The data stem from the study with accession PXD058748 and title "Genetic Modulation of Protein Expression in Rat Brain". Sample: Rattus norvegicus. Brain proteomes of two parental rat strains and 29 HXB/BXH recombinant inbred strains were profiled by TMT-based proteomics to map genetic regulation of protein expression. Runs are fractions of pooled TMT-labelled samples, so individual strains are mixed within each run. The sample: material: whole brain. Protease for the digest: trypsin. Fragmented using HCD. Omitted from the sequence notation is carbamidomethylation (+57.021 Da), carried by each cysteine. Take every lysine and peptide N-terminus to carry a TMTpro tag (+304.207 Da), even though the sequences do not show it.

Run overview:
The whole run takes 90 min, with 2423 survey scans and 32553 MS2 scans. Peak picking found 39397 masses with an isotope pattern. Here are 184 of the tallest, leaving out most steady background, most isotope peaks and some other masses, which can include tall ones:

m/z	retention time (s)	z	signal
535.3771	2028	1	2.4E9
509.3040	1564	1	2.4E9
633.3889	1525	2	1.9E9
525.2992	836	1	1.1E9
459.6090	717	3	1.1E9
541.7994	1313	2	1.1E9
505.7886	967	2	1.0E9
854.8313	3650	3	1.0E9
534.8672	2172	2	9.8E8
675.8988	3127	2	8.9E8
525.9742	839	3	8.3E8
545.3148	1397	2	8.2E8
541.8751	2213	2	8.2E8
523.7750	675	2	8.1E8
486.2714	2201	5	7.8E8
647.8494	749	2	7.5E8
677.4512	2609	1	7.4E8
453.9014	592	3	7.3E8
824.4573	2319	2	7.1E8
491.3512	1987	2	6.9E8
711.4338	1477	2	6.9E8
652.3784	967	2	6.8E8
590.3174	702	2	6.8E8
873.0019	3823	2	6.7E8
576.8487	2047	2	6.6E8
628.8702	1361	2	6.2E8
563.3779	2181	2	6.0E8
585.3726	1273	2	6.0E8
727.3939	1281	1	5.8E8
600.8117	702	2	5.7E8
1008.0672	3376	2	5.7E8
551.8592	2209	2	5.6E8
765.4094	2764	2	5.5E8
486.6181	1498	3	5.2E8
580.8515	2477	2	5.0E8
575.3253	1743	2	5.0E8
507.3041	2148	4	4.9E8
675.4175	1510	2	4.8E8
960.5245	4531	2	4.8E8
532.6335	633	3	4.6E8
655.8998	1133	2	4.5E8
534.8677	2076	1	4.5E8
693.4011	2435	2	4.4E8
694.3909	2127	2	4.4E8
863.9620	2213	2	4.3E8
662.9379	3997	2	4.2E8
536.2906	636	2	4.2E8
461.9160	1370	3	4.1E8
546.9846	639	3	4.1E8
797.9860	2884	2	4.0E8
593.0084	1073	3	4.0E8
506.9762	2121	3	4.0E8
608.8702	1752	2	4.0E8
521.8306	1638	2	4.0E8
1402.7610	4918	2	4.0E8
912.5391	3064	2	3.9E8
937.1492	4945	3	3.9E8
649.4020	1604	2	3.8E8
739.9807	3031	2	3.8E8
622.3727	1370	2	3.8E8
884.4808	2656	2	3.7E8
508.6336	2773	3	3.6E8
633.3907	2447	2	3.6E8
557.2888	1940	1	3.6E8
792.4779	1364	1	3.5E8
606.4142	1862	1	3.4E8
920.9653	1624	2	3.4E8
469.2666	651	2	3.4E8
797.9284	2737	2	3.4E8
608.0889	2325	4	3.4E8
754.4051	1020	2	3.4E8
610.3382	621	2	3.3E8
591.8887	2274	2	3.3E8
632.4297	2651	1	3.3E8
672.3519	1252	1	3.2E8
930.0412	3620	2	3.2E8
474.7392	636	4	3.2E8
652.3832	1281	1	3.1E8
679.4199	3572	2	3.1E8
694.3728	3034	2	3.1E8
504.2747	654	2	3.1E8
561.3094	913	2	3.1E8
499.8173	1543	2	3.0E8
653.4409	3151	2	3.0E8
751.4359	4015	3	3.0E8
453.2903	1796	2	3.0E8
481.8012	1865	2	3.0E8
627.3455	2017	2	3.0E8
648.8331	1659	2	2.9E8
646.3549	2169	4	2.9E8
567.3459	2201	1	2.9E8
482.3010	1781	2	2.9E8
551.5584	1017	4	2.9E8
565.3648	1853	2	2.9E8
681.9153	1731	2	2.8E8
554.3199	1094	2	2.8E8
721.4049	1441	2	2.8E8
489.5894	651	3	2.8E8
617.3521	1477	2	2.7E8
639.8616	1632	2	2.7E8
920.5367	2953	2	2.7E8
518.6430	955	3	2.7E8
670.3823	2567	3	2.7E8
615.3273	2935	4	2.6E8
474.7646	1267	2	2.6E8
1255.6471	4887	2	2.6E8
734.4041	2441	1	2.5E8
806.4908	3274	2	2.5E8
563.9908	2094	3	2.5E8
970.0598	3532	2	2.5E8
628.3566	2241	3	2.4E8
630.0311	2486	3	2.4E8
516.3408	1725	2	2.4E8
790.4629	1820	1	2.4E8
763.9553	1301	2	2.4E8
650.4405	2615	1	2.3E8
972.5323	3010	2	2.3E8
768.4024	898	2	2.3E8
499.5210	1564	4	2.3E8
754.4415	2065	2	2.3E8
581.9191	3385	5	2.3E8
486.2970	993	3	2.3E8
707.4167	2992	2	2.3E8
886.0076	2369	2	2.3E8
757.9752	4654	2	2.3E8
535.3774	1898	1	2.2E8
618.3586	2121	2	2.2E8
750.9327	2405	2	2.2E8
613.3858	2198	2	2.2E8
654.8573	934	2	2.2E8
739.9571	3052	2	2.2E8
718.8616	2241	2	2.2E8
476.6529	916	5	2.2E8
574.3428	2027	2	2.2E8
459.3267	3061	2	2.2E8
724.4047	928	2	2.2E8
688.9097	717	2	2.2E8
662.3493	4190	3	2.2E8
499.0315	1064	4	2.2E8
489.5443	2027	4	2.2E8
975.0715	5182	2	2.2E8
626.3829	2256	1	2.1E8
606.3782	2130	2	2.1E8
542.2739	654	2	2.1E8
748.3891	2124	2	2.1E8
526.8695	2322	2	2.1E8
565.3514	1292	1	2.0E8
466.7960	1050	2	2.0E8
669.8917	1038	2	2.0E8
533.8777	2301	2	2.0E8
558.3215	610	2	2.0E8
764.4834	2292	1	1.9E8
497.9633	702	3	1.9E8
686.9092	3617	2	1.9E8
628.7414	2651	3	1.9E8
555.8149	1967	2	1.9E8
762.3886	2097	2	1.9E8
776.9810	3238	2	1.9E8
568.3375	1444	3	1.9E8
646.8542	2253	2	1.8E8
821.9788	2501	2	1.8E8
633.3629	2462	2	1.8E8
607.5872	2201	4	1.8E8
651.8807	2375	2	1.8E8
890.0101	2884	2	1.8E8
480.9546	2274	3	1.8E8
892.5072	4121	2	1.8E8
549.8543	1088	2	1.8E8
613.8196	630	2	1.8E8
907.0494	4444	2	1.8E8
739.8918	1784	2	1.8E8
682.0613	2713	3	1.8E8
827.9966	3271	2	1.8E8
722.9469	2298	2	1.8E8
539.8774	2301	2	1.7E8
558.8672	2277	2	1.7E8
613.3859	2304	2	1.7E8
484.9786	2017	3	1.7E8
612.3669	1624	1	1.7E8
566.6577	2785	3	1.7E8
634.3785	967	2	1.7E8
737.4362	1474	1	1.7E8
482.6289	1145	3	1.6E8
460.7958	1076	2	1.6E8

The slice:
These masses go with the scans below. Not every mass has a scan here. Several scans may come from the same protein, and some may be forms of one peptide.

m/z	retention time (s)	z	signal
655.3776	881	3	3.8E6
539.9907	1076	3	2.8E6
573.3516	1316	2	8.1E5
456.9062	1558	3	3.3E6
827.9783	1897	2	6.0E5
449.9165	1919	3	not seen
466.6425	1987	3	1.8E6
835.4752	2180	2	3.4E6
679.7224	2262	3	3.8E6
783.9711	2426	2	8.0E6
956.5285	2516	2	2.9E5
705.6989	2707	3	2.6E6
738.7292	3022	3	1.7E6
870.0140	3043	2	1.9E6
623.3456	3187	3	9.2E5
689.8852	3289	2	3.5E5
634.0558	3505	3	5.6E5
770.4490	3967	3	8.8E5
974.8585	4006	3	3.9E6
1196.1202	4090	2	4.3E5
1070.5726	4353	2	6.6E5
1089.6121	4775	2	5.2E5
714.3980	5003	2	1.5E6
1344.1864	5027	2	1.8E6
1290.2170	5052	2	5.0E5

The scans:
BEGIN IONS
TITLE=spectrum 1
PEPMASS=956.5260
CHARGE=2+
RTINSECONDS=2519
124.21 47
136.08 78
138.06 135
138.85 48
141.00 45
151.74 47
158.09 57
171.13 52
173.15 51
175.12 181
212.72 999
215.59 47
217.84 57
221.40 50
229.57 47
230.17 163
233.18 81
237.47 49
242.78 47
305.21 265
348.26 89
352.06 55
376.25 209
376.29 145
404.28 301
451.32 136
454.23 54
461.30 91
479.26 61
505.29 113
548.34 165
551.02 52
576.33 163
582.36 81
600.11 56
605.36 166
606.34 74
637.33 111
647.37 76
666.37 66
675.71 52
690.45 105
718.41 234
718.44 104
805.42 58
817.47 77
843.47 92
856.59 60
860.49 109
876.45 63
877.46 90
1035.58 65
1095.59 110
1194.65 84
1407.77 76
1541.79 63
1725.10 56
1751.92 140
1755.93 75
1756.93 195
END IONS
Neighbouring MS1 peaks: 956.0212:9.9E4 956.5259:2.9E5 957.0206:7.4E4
Likeliest peptide: AEAAAVAGLSTPGSLHR
How sure: probable, 90%
Ions assigned:
mz,ion
158.09,y1-NH3
175.12,y1
305.21,whole tag
348.26,a1
376.25,b1
505.29,b2
548.34,a3
576.33,b3
647.37,b4
666.37,y6
718.41,b5
817.47,b6
1095.59,y11
1194.65,y12
1407.77,y15

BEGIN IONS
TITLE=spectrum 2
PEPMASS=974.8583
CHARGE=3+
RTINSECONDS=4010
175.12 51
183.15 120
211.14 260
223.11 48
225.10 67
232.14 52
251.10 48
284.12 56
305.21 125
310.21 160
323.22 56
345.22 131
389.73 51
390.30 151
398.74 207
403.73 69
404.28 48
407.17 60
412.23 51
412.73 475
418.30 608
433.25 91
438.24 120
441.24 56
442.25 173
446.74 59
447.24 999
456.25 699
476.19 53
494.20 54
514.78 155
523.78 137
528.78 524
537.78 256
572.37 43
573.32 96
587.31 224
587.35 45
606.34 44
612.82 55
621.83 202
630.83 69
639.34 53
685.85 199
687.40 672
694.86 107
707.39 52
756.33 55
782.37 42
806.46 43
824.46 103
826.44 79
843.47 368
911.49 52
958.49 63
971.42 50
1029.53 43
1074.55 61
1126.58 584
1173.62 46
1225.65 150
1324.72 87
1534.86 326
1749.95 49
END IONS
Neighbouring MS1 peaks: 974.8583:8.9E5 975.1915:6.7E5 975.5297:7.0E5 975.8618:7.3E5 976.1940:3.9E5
Likeliest peptide: LPGDHSYVSQPLVVPADQQLEIGR
How sure: secure, 99%
Ions assigned:
mz,ion
175.12,y1
183.15,internal PL-CO
211.14,internal PL
223.11,internal SY-CO
225.10,internal HS
232.14,y2
251.10,internal SY
284.12,internal PAD
305.21,whole tag
310.21,internal PLV
345.22,y3
390.30,a1
403.73,b5-H2O++
407.17,internal PGDH
412.73,b5++
418.30,b1
447.24,b6-H2O++
456.25,b6++
494.20,internal PGDHS
528.78,b7-H2O++
537.78,b7++
572.37,b3
587.31,b8++
587.35,y5
621.83,b9-H2O++
630.83,b9++
685.85,b10-H2O++
687.40,b4
694.86,b10++
824.46,b5
826.44,y7-NH3
843.47,y7
911.49,b6
958.49,y8
1029.53,y9
1074.55,b7
1126.58,y10
1173.62,b8
1225.65,y11
1324.72,y12
1534.86,y14
1749.95,y16

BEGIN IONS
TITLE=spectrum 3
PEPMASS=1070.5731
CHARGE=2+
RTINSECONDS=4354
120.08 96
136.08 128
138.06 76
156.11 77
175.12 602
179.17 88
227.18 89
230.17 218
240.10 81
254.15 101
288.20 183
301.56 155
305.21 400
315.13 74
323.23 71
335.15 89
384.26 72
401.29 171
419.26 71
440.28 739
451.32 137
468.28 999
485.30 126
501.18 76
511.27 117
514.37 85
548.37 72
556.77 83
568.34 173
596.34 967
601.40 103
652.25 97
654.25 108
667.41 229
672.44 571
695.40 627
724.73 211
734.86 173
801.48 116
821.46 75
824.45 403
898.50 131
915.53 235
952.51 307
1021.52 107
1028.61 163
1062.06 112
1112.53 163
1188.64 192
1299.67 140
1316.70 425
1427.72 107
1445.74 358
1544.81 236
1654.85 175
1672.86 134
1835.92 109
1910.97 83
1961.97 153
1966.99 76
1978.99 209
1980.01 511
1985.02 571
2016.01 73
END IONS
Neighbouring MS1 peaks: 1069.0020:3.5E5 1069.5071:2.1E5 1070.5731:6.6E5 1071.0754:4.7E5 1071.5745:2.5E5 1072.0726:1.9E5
Likeliest peptide: YQVEQCINEASIIIR
How sure: secure, 99%
Ions assigned:
mz,ion
136.08,imm Y
175.12,y1
227.18,internal II
288.20,y2
305.21,whole tag
315.13,internal NEA
384.26,y3-NH3
401.29,y3
440.28,a1
468.28,b1
514.37,y4
568.34,a2
596.34,b2
601.40,y5
667.41,a3
672.44,y6
695.40,b3
801.48,y7
824.45,b4
898.50,y8-NH3
915.53,y8
952.51,b5
1028.61,y9
1062.06,parent-NH3++
1112.53,b6
1188.64,y10
1299.67,y11-NH3
1316.70,y11
1427.72,y12-H2O
1445.74,y12
1544.81,y13
1654.85,y14-H2O
1672.86,y14
1835.92,b13-NH3

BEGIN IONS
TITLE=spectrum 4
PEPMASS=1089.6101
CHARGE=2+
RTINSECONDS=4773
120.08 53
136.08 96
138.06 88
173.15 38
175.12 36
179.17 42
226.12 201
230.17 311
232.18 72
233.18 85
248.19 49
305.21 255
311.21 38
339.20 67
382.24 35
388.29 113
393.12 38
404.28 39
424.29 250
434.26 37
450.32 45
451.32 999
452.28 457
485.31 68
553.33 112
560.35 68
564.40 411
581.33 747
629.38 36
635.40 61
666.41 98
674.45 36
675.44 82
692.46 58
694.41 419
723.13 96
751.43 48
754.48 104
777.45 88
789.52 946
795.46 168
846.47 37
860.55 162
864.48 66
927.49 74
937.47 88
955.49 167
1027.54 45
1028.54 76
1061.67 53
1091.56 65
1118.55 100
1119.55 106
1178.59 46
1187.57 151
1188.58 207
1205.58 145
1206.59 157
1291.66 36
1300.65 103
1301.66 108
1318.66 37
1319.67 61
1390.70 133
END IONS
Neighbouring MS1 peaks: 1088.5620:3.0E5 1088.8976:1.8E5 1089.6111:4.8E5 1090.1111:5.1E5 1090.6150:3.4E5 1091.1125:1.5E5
Likeliest peptide: FELTCYSLAPQIK
How sure: secure, 99%
Ions assigned:
mz,ion
120.08,imm F
136.08,imm Y
226.12,internal PQ
305.21,whole tag
339.20,internal PQI
424.29,a1
451.32,y1
452.28,b1
553.33,a2
564.40,y2
581.33,b2
666.41,a3
674.45,y3-H2O
675.44,y3-NH3
692.46,y3
694.41,b3
777.45,b4-H2O
789.52,y4
795.46,b4
860.55,y5
927.49,a5
937.47,b5-H2O
955.49,b5
1118.55,b6
1119.55,b6 isotope
1187.57,b7-H2O
1188.58,b7-H2O isotope
1205.58,b7
1206.59,b7 isotope
1300.65,b8-H2O
1301.66,b8-H2O isotope
1318.66,b8

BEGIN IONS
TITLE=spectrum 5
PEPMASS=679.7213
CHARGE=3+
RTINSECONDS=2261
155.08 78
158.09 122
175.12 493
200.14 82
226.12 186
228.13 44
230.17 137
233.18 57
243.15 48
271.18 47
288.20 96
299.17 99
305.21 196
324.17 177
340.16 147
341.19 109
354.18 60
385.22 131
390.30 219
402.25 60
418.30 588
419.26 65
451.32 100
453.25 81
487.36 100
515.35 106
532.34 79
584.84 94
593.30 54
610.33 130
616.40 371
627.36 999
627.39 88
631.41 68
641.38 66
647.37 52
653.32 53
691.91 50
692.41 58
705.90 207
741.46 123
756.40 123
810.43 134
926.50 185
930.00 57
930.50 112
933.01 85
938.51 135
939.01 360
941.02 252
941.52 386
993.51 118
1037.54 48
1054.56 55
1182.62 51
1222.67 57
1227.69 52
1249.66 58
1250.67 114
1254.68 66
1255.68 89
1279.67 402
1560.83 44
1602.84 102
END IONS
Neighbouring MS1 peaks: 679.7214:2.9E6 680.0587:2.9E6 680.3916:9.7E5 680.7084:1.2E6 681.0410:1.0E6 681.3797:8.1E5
Likeliest peptide: LPSRPGAQGIEPQNLR
How sure: secure, 99%
Ions assigned:
mz,ion
155.08,internal PG
158.09,y1-NH3
175.12,y1
200.14,internal NL-CO
226.12,internal PQ
228.13,internal NL
271.18,y2-NH3
288.20,y2
299.17,internal QGI
305.21,whole tag
340.16,internal PQN
341.19,internal PSR
354.18,internal PGAQ
385.22,y3-NH3
390.30,a1
402.25,y3
418.30,b1
453.25,internal PQNL
487.36,a2
515.35,b2
584.84,b9++
610.33,y5-NH3
627.36,y5
641.38,b10++
705.90,b11++
741.46,b4-NH3
756.40,y6
810.43,y15++
926.50,y8
1037.54,y9-NH3
1054.56,y9
1182.62,y11
1279.67,y12
1602.84,y15-NH3

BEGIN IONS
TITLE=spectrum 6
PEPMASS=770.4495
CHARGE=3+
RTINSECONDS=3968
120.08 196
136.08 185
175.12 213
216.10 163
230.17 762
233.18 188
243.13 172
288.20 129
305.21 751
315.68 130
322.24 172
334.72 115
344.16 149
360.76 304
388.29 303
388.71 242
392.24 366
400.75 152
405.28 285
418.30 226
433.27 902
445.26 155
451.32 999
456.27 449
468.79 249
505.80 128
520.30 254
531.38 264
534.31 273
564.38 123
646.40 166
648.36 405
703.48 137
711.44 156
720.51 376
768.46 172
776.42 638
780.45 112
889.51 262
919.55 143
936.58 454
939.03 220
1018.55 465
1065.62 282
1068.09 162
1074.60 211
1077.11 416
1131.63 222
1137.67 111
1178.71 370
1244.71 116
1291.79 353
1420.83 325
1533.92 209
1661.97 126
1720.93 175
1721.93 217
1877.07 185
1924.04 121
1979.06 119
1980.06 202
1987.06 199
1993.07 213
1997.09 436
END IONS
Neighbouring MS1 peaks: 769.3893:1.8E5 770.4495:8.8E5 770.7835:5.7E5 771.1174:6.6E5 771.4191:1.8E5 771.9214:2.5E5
Likeliest peptide: QSQQLELLESELRK
How sure: secure, 99%
Ions assigned:
mz,ion
216.10,internal SQ
243.13,internal LE
305.21,whole tag
344.16,internal SQQ
360.76,y3++
405.28,a1
433.27,b1
451.32,y1
468.79,y5++
520.30,b2
646.40,y8++
648.36,b3
703.48,y3-NH3
720.51,y3
776.42,b4
889.51,b5
919.55,y5-NH3
936.58,y5
939.03,y13++
1018.55,b6
1065.62,y6
1131.63,b7
1178.71,y7
1244.71,b8
1291.79,y8
1420.83,y9
1533.92,y10
1661.97,y11
1877.07,y13

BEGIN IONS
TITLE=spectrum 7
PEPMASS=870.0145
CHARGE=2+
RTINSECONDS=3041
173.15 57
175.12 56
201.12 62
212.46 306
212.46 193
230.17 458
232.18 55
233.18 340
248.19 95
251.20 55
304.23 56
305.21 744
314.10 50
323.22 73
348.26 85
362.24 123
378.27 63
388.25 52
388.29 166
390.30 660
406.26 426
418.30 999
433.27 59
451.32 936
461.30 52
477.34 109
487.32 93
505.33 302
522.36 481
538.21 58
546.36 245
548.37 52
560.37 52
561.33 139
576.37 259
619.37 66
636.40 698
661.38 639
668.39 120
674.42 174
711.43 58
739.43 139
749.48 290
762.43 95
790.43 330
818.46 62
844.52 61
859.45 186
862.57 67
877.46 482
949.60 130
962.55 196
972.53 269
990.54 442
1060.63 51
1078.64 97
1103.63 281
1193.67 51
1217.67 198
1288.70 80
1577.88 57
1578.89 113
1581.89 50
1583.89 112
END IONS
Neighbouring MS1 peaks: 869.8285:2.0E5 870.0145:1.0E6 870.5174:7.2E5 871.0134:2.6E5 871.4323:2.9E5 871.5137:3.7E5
Likeliest peptide: IQDESLINAK
How sure: secure, 99%
Ions assigned:
mz,ion
201.12,internal SL
305.21,whole tag
390.30,a1
418.30,b1
451.32,y1
505.33,y2-NH3
522.36,y2
546.36,b2
619.37,y3-NH3
636.40,y3
661.38,b3
749.48,y4
762.43,a4
790.43,b4
859.45,b5-H2O
862.57,y5
877.46,b5
949.60,y6
962.55,a6
972.53,b6-H2O
990.54,b6
1060.63,y7-H2O
1078.64,y7
1103.63,b7
1193.67,y8
1217.67,b8
1288.70,b9

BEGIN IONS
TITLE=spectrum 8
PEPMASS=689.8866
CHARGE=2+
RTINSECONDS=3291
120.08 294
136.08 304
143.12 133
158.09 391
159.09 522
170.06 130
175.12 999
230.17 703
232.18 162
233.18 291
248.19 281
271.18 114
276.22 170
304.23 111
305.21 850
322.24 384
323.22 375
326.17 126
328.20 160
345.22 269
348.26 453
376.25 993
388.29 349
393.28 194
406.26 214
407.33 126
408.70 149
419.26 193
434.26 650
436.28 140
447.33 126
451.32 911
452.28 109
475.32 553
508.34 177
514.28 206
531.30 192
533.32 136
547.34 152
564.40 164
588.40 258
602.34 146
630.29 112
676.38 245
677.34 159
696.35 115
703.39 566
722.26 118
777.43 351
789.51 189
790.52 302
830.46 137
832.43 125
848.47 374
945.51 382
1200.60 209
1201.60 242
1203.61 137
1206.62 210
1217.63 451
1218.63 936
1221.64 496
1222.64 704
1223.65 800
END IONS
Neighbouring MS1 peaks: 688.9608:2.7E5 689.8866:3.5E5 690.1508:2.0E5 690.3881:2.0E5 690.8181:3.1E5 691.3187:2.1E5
Likeliest peptide: ELETAWGLR
How sure: secure, 99%
Ions assigned:
mz,ion
158.09,y1-NH3
159.09,imm W
175.12,y1
271.18,y2-NH3
305.21,whole tag
328.20,y3-NH3
345.22,y3
406.26,a1
434.26,b1
514.28,y4-NH3
531.30,y4
547.34,b2
602.34,y5
676.38,b3
703.39,y6
777.43,b4
830.46,b5-H2O
832.43,y7
848.47,b5
945.51,y8

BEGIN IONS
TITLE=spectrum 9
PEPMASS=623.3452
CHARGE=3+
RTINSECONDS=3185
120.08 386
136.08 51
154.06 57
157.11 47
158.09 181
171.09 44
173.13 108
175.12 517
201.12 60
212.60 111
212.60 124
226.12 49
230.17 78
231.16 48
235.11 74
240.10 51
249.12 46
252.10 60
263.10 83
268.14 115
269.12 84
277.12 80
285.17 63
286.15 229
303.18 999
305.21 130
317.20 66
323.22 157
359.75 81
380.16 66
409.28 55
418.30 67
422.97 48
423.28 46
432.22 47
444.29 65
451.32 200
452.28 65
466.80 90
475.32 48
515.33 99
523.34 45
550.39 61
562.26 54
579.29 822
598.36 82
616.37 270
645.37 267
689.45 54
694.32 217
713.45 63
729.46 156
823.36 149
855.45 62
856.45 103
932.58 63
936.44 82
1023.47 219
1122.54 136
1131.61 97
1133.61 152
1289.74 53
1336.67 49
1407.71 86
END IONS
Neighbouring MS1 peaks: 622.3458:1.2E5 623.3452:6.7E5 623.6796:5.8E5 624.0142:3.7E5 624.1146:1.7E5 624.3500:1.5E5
Likeliest peptide: RATIVSLEDFEQR
How sure: secure, 99%
Ions assigned:
mz,ion
120.08,imm F
157.11,y1-H2O
158.09,y1-NH3
173.13,internal SL-CO
175.12,y1
201.12,internal SL
231.16,b1++
235.11,internal DF-CO
249.12,internal FE-CO
263.10,internal DF
277.12,internal FE
285.17,y2-H2O
286.15,y2-NH3
303.18,y2
305.21,whole tag
317.20,b3++
423.28,b5++
432.22,y3
466.80,b6++
515.33,b2-NH3
523.34,b7++
562.26,y4-NH3
579.29,y4
616.37,b3-NH3
645.37,b9++
694.32,y5
729.46,b4-NH3
823.36,y6
932.58,b6
936.44,y7
1023.47,y8
1122.54,y9
1289.74,b9
1336.67,y11
1407.71,y12

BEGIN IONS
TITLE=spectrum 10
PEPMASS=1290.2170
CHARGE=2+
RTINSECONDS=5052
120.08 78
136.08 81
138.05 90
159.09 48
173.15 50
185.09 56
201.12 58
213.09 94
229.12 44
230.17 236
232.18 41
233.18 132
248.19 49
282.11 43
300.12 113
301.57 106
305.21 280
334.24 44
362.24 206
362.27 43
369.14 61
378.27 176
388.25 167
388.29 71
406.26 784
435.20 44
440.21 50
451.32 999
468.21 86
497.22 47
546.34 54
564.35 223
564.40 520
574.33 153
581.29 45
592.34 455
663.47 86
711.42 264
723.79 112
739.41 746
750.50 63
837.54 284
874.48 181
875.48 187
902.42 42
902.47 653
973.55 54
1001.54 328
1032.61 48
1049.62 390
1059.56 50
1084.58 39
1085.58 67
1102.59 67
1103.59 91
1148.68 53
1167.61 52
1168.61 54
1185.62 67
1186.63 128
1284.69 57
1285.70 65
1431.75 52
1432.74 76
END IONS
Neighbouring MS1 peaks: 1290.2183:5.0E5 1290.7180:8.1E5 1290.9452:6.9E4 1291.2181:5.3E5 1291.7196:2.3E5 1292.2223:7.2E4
Likeliest peptide: TWFYVTTVEVPDSSVLK
How sure: secure, 99%
Ions assigned:
mz,ion
120.08,imm F
136.08,imm Y
159.09,imm W
185.09,internal PD-CO
201.12,internal VT
213.09,internal PD
229.12,internal VE
282.11,internal PDS-H2O
300.12,internal PDS
305.21,whole tag
378.27,a1
406.26,b1
451.32,y1
497.22,internal WFY
564.35,a2
564.40,y2
574.33,b2-H2O
592.34,b2
663.47,y3
711.42,a3
739.41,b3
750.50,y4
837.54,y5
874.48,a4
875.48,a4 isotope
902.47,b4
973.55,a5
1001.54,b5
1049.62,y7
1084.58,b6-H2O
1102.59,b6
1103.59,b6 isotope
1148.68,y8
1185.62,b7-H2O
1284.69,b8-H2O
1285.70,b8-H2O isotope
1431.75,b9
1432.74,b9 isotope

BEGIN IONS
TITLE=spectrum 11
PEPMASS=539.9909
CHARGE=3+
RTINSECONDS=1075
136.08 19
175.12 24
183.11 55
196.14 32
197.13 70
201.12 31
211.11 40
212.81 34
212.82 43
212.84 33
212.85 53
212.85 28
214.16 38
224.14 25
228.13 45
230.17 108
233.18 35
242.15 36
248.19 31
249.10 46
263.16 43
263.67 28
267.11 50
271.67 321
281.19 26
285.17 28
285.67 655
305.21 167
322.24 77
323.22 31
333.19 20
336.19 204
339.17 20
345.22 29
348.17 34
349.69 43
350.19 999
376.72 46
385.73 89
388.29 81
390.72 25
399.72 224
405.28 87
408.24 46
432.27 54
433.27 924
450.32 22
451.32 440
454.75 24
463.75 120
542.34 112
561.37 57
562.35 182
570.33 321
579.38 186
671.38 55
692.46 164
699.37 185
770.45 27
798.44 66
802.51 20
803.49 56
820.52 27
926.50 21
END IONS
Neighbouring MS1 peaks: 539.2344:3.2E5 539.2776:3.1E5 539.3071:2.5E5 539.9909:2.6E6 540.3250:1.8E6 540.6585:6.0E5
Likeliest peptide: QHEVQLQK
How sure: secure, 99%
Ions assigned:
mz,ion
214.16,internal QL-CO
228.13,internal VQ
242.15,internal QL
249.10,internal HE-H2O
267.11,internal HE
285.67,b2++
305.21,whole tag
350.19,b3++
390.72,b4-H2O++
399.72,b4++
405.28,a1
433.27,b1
451.32,y1
454.75,b5-H2O++
463.75,b5++
542.34,a2
561.37,y2-H2O
562.35,y2-NH3
570.33,b2
579.38,y2
671.38,a3
692.46,y3
699.37,b3
770.45,a4
798.44,b4
802.51,y4-H2O
803.49,y4-NH3
820.52,y4
926.50,b5

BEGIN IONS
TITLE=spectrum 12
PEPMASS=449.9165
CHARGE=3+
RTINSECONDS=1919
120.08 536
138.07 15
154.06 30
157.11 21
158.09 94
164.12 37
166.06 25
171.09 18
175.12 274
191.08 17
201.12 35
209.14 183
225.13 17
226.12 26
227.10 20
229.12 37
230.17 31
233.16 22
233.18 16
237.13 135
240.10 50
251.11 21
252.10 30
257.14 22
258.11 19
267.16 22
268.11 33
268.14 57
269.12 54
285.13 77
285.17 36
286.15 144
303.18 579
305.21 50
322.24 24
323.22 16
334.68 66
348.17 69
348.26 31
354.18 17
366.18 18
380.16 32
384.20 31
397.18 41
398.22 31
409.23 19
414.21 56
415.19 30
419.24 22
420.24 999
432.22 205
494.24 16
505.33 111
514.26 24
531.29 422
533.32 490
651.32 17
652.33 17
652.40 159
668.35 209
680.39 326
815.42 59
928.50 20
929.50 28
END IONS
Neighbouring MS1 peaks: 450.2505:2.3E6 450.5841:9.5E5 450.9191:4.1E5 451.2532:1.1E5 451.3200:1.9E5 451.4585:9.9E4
Likeliest peptide: DLFHVEQR
How sure: secure, 99%
Ions assigned:
mz,ion
120.08,imm F
157.11,y1-H2O
158.09,y1-NH3
175.12,y1
201.12,internal VE-CO
209.14,internal HV-CO
229.12,internal VE
237.13,internal HV
240.10,internal EQ-H2O
257.14,y4-H2O++
258.11,internal EQ
285.13,internal FH
285.17,y2-H2O
286.15,y2-NH3
303.18,y2
305.21,whole tag
334.68,y5++
348.17,internal HVE-H2O
366.18,internal HVE
384.20,internal FHV
398.22,internal LFH
409.23,b4++
414.21,y3-H2O
415.19,y3-NH3
420.24,b1
432.22,y3
494.24,internal HVEQ
505.33,a2
514.26,y4-NH3
531.29,y4
533.32,b2
651.32,y5-NH3
652.40,a3
668.35,y5
680.39,b3
815.42,y6
928.50,y7

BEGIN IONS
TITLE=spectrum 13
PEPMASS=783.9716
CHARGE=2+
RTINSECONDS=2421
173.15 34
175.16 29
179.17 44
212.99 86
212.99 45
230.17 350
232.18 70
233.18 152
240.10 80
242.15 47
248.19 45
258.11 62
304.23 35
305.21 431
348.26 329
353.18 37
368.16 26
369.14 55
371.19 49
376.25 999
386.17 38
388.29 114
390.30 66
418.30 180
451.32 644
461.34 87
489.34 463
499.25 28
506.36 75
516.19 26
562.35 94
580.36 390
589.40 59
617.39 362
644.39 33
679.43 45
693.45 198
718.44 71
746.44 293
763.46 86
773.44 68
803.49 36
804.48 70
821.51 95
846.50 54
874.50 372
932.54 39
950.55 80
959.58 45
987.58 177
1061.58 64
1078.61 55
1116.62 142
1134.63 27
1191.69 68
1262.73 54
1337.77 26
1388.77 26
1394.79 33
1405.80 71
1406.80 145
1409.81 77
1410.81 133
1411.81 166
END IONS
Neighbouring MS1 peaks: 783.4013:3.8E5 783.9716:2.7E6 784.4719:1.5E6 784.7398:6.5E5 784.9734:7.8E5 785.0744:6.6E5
Likeliest peptide: ALQEQLEK
How sure: secure, 99%
Ions assigned:
mz,ion
240.10,internal QE-H2O
242.15,internal LQ
258.11,internal QE
305.21,whole tag
348.26,a1
353.18,internal LQE-H2O
368.16,internal QEQ-H2O
371.19,internal LQE
376.25,b1
386.17,internal QEQ
451.32,y1
461.34,a2
489.34,b2
499.25,internal LQEQ
562.35,y2-H2O
580.36,y2
589.40,a3
617.39,b3
693.45,y3
718.44,a4
746.44,b4
803.49,y4-H2O
804.48,y4-NH3
821.51,y4
846.50,a5
874.50,b5
932.54,y5-H2O
950.55,y5
959.58,a6
987.58,b6
1061.58,y6-NH3
1078.61,y6
1116.62,b7
1191.69,y7

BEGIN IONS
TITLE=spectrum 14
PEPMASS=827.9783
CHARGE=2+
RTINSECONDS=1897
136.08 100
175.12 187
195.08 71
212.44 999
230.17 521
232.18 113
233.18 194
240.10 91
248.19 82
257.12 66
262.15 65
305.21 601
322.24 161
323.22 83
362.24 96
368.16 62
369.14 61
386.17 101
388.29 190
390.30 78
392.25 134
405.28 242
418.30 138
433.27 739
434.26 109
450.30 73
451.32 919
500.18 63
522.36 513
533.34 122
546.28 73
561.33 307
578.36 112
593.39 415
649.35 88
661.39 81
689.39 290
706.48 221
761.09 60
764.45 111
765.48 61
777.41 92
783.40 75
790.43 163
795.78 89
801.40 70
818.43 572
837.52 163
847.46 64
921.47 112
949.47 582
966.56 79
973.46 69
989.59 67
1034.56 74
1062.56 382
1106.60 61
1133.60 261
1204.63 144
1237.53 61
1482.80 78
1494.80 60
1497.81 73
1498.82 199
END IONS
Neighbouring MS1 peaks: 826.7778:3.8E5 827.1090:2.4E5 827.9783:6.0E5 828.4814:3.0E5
Likeliest peptide: QQQEMLAAK
How sure: secure, 99%
Ions assigned:
mz,ion
257.12,internal QQ
305.21,whole tag
368.16,internal QQE-H2O
386.17,internal QQE
405.28,a1
433.27,b1
451.32,y1
522.36,y2
533.34,a2
561.33,b2
593.39,y3
661.39,a3
689.39,b3
706.48,y4
790.43,a4
801.40,b4-NH3
818.43,b4
837.52,y5
921.47,a5
949.47,b5
966.56,y6
1034.56,a6
1062.56,b6
1133.60,b7
1204.63,b8

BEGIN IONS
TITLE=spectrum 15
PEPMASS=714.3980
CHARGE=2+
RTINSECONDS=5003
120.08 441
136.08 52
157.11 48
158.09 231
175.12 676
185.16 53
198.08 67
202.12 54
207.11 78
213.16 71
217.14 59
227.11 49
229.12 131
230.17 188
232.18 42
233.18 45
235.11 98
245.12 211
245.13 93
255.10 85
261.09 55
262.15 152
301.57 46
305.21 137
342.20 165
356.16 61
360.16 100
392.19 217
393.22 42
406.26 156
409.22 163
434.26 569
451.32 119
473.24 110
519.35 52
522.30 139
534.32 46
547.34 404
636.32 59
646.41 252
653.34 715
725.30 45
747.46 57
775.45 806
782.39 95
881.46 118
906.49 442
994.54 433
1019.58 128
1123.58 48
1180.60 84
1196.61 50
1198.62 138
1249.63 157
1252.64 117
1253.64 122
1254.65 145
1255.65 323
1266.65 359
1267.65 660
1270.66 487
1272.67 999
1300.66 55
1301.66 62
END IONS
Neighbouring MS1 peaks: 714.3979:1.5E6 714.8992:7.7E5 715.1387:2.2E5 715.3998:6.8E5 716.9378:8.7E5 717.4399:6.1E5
Likeliest peptide: EIVEMLFSR
How sure: secure, 99%
Ions assigned:
mz,ion
120.08,imm F
157.11,y1-H2O
158.09,y1-NH3
175.12,y1
185.16,internal IV-CO
207.11,internal FS-CO
213.16,internal IV
217.14,internal ML-CO
229.12,internal VE
235.11,internal FS
245.12,y2-NH3
245.13,internal ML
261.09,internal EM
262.15,y2
305.21,whole tag
342.20,internal IVE
360.16,internal VEM
392.19,y3-NH3
406.26,a1
409.22,y3
434.26,b1
473.24,internal IVEM
519.35,a2
522.30,y4
547.34,b2
636.32,y5-NH3
646.41,b3
653.34,y5
747.46,a4
775.45,b4
782.39,y6
881.46,y7
906.49,b5
994.54,y8
1019.58,b6

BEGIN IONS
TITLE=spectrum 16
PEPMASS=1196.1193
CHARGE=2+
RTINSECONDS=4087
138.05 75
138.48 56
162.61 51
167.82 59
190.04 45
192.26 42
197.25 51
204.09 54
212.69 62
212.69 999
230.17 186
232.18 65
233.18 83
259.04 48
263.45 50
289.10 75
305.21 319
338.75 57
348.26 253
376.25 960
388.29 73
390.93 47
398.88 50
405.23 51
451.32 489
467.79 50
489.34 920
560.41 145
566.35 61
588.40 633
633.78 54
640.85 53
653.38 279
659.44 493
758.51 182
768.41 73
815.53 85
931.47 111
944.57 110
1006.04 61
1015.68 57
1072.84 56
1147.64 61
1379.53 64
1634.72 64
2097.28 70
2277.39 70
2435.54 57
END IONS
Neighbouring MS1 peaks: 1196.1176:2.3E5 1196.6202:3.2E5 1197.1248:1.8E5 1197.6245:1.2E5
Likeliest peptide: ALVAVGEICQDYDSDK
How sure: secure, 99%
Ions assigned:
mz,ion
289.10,internal CQ
305.21,whole tag
348.26,a1
376.25,b1
451.32,y1
489.34,b2
560.41,a3
566.35,y2
588.40,b3
653.38,y3
659.44,b4
758.51,b5
768.41,y4
815.53,b6
931.47,y5
944.57,b7

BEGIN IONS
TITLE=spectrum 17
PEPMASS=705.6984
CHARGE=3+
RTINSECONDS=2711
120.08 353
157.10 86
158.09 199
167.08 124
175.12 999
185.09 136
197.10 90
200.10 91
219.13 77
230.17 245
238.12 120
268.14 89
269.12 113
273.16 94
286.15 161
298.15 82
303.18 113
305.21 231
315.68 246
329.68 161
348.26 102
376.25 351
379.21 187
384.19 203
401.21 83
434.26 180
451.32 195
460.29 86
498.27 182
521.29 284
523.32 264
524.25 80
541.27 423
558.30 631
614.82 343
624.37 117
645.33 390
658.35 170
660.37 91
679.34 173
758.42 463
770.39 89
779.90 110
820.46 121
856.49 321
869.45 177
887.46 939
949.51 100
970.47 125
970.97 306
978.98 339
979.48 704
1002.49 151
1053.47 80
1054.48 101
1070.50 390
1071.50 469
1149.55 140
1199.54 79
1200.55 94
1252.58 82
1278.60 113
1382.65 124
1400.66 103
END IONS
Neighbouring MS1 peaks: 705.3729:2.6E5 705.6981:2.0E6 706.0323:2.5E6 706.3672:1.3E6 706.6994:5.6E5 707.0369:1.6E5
Likeliest peptide: AFTGREFDELSPSAQR
How sure: secure, 99%
Ions assigned:
mz,ion
120.08,imm F
157.10,internal SP-CO
158.09,y1-NH3
167.08,internal SP-H2O
175.12,y1
185.09,internal SP
200.10,internal AQ
286.15,y2-NH3
303.18,y2
305.21,whole tag
348.26,a1
376.25,b1
384.19,internal PSAQ
523.32,b2
541.27,y5-NH3
558.30,y5
614.82,b8++
624.37,b3
645.33,y6
679.34,b9++
758.42,y7
770.39,b11-H2O++
820.46,b5-NH3
869.45,y8-H2O
887.46,y8
949.51,b6-NH3
1002.49,y9
1149.55,y10
1278.60,y11

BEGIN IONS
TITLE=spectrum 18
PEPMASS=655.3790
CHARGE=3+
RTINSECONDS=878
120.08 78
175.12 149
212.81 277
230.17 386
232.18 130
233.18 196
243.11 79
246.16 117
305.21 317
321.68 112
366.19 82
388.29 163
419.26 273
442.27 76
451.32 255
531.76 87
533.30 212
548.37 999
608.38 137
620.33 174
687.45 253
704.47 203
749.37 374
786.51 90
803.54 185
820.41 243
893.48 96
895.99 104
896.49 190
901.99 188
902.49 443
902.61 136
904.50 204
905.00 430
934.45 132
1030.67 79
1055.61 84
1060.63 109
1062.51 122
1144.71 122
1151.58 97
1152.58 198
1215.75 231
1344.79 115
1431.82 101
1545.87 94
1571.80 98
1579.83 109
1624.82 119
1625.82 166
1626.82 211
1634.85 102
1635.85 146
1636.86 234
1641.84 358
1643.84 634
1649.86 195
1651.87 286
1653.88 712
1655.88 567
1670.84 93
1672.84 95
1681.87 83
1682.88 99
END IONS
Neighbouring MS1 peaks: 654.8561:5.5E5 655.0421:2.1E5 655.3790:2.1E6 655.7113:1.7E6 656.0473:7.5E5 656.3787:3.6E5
Likeliest peptide: NNSEANQVVRPK
How sure: secure, 99%
Ions assigned:
mz,ion
305.21,whole tag
419.26,b1
451.32,y1
533.30,b2
548.37,y2
608.38,y8++
620.33,b3
687.45,y3-NH3
704.47,y3
749.37,b4
786.51,y4-NH3
803.54,y4
820.41,b5
902.61,y5
934.45,b6
1030.67,y6
1062.51,b7
1144.71,y7
1215.75,y8
1344.79,y9
1431.82,y10
1545.87,y11

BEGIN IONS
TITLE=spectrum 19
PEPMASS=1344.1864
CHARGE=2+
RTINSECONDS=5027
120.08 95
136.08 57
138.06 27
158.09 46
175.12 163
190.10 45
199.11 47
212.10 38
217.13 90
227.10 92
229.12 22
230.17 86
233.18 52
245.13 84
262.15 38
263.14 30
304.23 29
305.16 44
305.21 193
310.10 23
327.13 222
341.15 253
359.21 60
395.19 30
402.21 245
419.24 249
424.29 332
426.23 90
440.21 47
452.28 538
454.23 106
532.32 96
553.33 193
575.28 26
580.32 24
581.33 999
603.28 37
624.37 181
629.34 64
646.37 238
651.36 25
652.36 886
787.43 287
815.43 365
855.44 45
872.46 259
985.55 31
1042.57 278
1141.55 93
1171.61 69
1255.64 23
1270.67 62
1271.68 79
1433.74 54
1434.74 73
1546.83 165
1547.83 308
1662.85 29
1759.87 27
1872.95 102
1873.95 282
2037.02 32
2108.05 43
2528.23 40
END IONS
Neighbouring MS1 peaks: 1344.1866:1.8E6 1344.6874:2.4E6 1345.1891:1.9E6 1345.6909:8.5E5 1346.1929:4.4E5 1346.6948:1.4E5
Likeliest peptide: FEAYPNDLYVEGLPENIPFR
How sure: secure, 99%
Ions assigned:
mz,ion
120.08,imm F
136.08,imm Y
158.09,y1-NH3
175.12,y1
199.11,internal PE-CO
212.10,internal PN
217.13,internal PF-CO
227.10,internal PE
229.12,internal DL
245.13,internal PF
263.14,internal YV
305.16,y2-NH3
305.21,whole tag
327.13,internal PND
341.15,internal PEN
402.21,y3-NH3
419.24,y3
424.29,a1
440.21,internal PNDL
452.28,b1
454.23,internal LPEN
532.32,y4
553.33,a2
581.33,b2
603.28,internal PNDLY
624.37,a3
629.34,y5-NH3
646.37,y5
652.36,b3
787.43,a4
815.43,b4
855.44,y7-NH3
872.46,y7
985.55,y8
1042.57,y9
1141.55,b7
1171.61,y10
1270.67,y11
1271.68,y11 isotope
1433.74,y12
1434.74,y12 isotope
1546.83,y13
1547.83,y13 isotope
1872.95,y16

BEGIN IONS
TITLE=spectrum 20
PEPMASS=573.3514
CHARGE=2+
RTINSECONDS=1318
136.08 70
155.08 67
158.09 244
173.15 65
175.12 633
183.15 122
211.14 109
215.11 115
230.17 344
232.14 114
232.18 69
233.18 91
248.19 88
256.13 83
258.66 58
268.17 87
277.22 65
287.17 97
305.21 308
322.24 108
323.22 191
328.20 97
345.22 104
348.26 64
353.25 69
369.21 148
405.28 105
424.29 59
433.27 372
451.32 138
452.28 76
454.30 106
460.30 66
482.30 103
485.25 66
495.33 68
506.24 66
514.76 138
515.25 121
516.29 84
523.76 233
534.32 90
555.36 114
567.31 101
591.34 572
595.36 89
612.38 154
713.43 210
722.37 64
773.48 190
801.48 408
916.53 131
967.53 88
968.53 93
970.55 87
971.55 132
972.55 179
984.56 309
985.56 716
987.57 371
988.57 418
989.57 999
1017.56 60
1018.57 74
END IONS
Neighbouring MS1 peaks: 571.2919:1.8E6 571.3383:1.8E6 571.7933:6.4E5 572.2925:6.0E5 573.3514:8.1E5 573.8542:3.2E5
Likeliest peptide: QTGPLIGR
How sure: secure, 99%
Ions assigned:
mz,ion
158.09,y1-NH3
175.12,y1
215.11,y2-NH3
232.14,y2
256.13,internal TGP
268.17,internal GPL
305.21,whole tag
328.20,y3-NH3
345.22,y3
369.21,internal TGPL
405.28,a1
433.27,b1
534.32,b2
555.36,y5
591.34,b3
595.36,y6-NH3
612.38,y6
713.43,y7
773.48,a5
801.48,b5

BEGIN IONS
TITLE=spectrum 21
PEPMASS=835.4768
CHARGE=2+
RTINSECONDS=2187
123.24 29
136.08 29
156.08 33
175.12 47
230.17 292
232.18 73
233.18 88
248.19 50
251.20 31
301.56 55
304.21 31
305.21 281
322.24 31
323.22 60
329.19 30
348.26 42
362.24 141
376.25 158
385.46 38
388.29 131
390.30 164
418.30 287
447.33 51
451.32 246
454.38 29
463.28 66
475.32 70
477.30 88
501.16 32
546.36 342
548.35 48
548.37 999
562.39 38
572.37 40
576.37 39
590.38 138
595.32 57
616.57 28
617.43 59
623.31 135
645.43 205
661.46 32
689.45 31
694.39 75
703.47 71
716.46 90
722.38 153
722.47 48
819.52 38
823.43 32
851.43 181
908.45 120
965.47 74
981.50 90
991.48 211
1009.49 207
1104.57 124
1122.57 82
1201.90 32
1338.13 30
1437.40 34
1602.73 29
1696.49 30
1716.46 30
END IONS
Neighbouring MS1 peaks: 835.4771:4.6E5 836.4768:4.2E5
Likeliest peptide: GTCVEGTIPK
How sure: secure, 99%
Ions assigned:
mz,ion
305.21,whole tag
362.24,b1
451.32,y1
463.28,b2
548.37,y2
595.32,a3
623.31,b3
661.46,y3
694.39,a4
722.38,b4
819.52,y5
823.43,a5
851.43,b5
908.45,b6
981.50,a7
991.48,b7-H2O
1009.49,b7
1104.57,b8-H2O
1122.57,b8

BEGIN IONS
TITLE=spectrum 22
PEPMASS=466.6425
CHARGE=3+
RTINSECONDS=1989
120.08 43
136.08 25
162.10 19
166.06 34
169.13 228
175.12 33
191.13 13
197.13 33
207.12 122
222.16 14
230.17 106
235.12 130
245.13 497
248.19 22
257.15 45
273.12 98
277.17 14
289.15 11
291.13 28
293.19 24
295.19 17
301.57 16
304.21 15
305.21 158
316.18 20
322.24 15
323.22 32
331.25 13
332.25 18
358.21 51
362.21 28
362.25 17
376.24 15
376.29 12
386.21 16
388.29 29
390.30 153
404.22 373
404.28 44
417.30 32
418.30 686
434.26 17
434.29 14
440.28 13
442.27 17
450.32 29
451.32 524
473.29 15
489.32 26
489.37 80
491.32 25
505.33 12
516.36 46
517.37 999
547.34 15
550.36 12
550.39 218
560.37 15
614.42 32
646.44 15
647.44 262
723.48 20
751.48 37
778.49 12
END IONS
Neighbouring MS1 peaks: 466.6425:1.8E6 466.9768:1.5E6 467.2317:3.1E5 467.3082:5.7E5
Likeliest peptide: LVPHPVK
How sure: probable, 95%
Ions assigned:
mz,ion
169.13,internal VP-CO
197.13,internal VP
207.12,internal PH-CO
235.12,internal PH
305.21,whole tag
376.24,b4++
390.30,a1
418.30,b1
434.29,y1-NH3
451.32,y1
489.37,a2
517.37,b2
550.39,y2
614.42,b3
647.44,y3
723.48,a4
751.48,b4

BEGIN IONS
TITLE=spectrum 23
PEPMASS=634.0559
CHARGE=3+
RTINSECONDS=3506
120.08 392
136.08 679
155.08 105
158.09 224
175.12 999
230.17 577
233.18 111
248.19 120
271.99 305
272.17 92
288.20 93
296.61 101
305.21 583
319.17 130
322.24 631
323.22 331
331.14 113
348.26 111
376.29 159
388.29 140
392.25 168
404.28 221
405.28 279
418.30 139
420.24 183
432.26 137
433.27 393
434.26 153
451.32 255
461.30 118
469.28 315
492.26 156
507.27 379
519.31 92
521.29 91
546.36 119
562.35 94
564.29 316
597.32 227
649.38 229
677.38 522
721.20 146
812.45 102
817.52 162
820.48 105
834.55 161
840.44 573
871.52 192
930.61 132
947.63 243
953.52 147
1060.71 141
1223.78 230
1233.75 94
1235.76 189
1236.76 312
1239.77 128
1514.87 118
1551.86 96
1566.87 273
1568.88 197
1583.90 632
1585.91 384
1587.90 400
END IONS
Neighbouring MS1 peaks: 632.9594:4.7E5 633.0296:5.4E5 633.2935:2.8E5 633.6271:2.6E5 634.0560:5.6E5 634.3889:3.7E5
Likeliest peptide: SDGIYIINLKR
How sure: secure, 99%
Ions assigned:
mz,ion
136.08,imm Y
158.09,y1-NH3
175.12,y1
305.21,whole tag
392.25,b1
507.27,b2
564.29,b3
649.38,a4
677.38,b4
812.45,a5
817.52,y4-NH3
834.55,y4
840.44,b5
930.61,y5-NH3
947.63,y5
953.52,b6
1060.71,y6
1223.78,y7

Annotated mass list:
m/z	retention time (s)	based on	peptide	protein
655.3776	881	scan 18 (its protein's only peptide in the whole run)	NNSEANQVVRPK	Ubr3 (rests on one peptide)
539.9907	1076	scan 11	QHEVQLQK	Hdac5
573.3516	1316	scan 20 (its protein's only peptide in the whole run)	QTGPLIGR	Tenm1 (rests on one peptide)
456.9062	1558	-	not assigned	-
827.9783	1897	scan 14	QQQEMLAAK	Hdac5
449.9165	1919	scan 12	DLFHVEQR	Ccdc88a
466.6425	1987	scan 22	LVPHPVK	Plxnc1
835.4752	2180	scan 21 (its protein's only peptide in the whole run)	GTCVEGTIPK	Usp7 (rests on one peptide)
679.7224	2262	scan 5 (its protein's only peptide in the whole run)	LPSRPGAQGIEPQNLR	Gatad2b (rests on one peptide)
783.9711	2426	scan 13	ALQEQLEK	Pnn
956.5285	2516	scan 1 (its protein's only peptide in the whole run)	AEAAAVAGLSTPGSLHR	Agap2 (rests on one peptide)
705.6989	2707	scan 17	AFTGREFDELSPSAQR	Atp2a2
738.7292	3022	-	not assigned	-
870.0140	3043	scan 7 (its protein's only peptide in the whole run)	IQDESLINAK	Uncharacterized protein RGD1561893_predicted (A6IP01) (rests on one peptide)
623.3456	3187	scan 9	RATIVSLEDFEQR	Ndel1
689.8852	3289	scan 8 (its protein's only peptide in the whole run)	ELETAWGLR	Gtpbp6 (rests on one peptide)
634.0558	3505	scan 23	SDGIYIINLKR	Rpsa
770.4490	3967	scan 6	QSQQLELLESELRK	Plxnc1
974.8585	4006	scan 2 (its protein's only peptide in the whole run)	LPGDHSYVSQPLVVPADQQLEIGR	Fam171a1 (rests on one peptide)
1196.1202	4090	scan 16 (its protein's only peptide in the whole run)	ALVAVGEICQDYDSDK	Cpne4 (rests on one peptide)
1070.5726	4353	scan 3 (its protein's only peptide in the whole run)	YQVEQCINEASIIIR	Strbp (rests on one peptide)
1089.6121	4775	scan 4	FELTCYSLAPQIK	Ass1
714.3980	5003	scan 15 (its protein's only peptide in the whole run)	EIVEMLFSR	Skic2 (rests on one peptide)
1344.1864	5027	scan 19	FEAYPNDLYVEGLPENIPFR	Gtf2i
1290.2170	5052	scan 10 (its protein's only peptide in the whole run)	TWFYVTTVEVPDSSVLK	Dennd10 (rests on one peptide)

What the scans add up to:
- Scans 6 and 22: 2 peptides of Plexin C1 (Plxnc1, A0A8I5ZKT8). These scans cover residues 614-620 and 1168-1181 of its 1759 residues.
- Scans 11 and 14: 2 peptides of Histone deacetylase (Hdac5, A0A8I6G4R8). These scans cover residues 109-116 and 120-128 of its 1114 residues.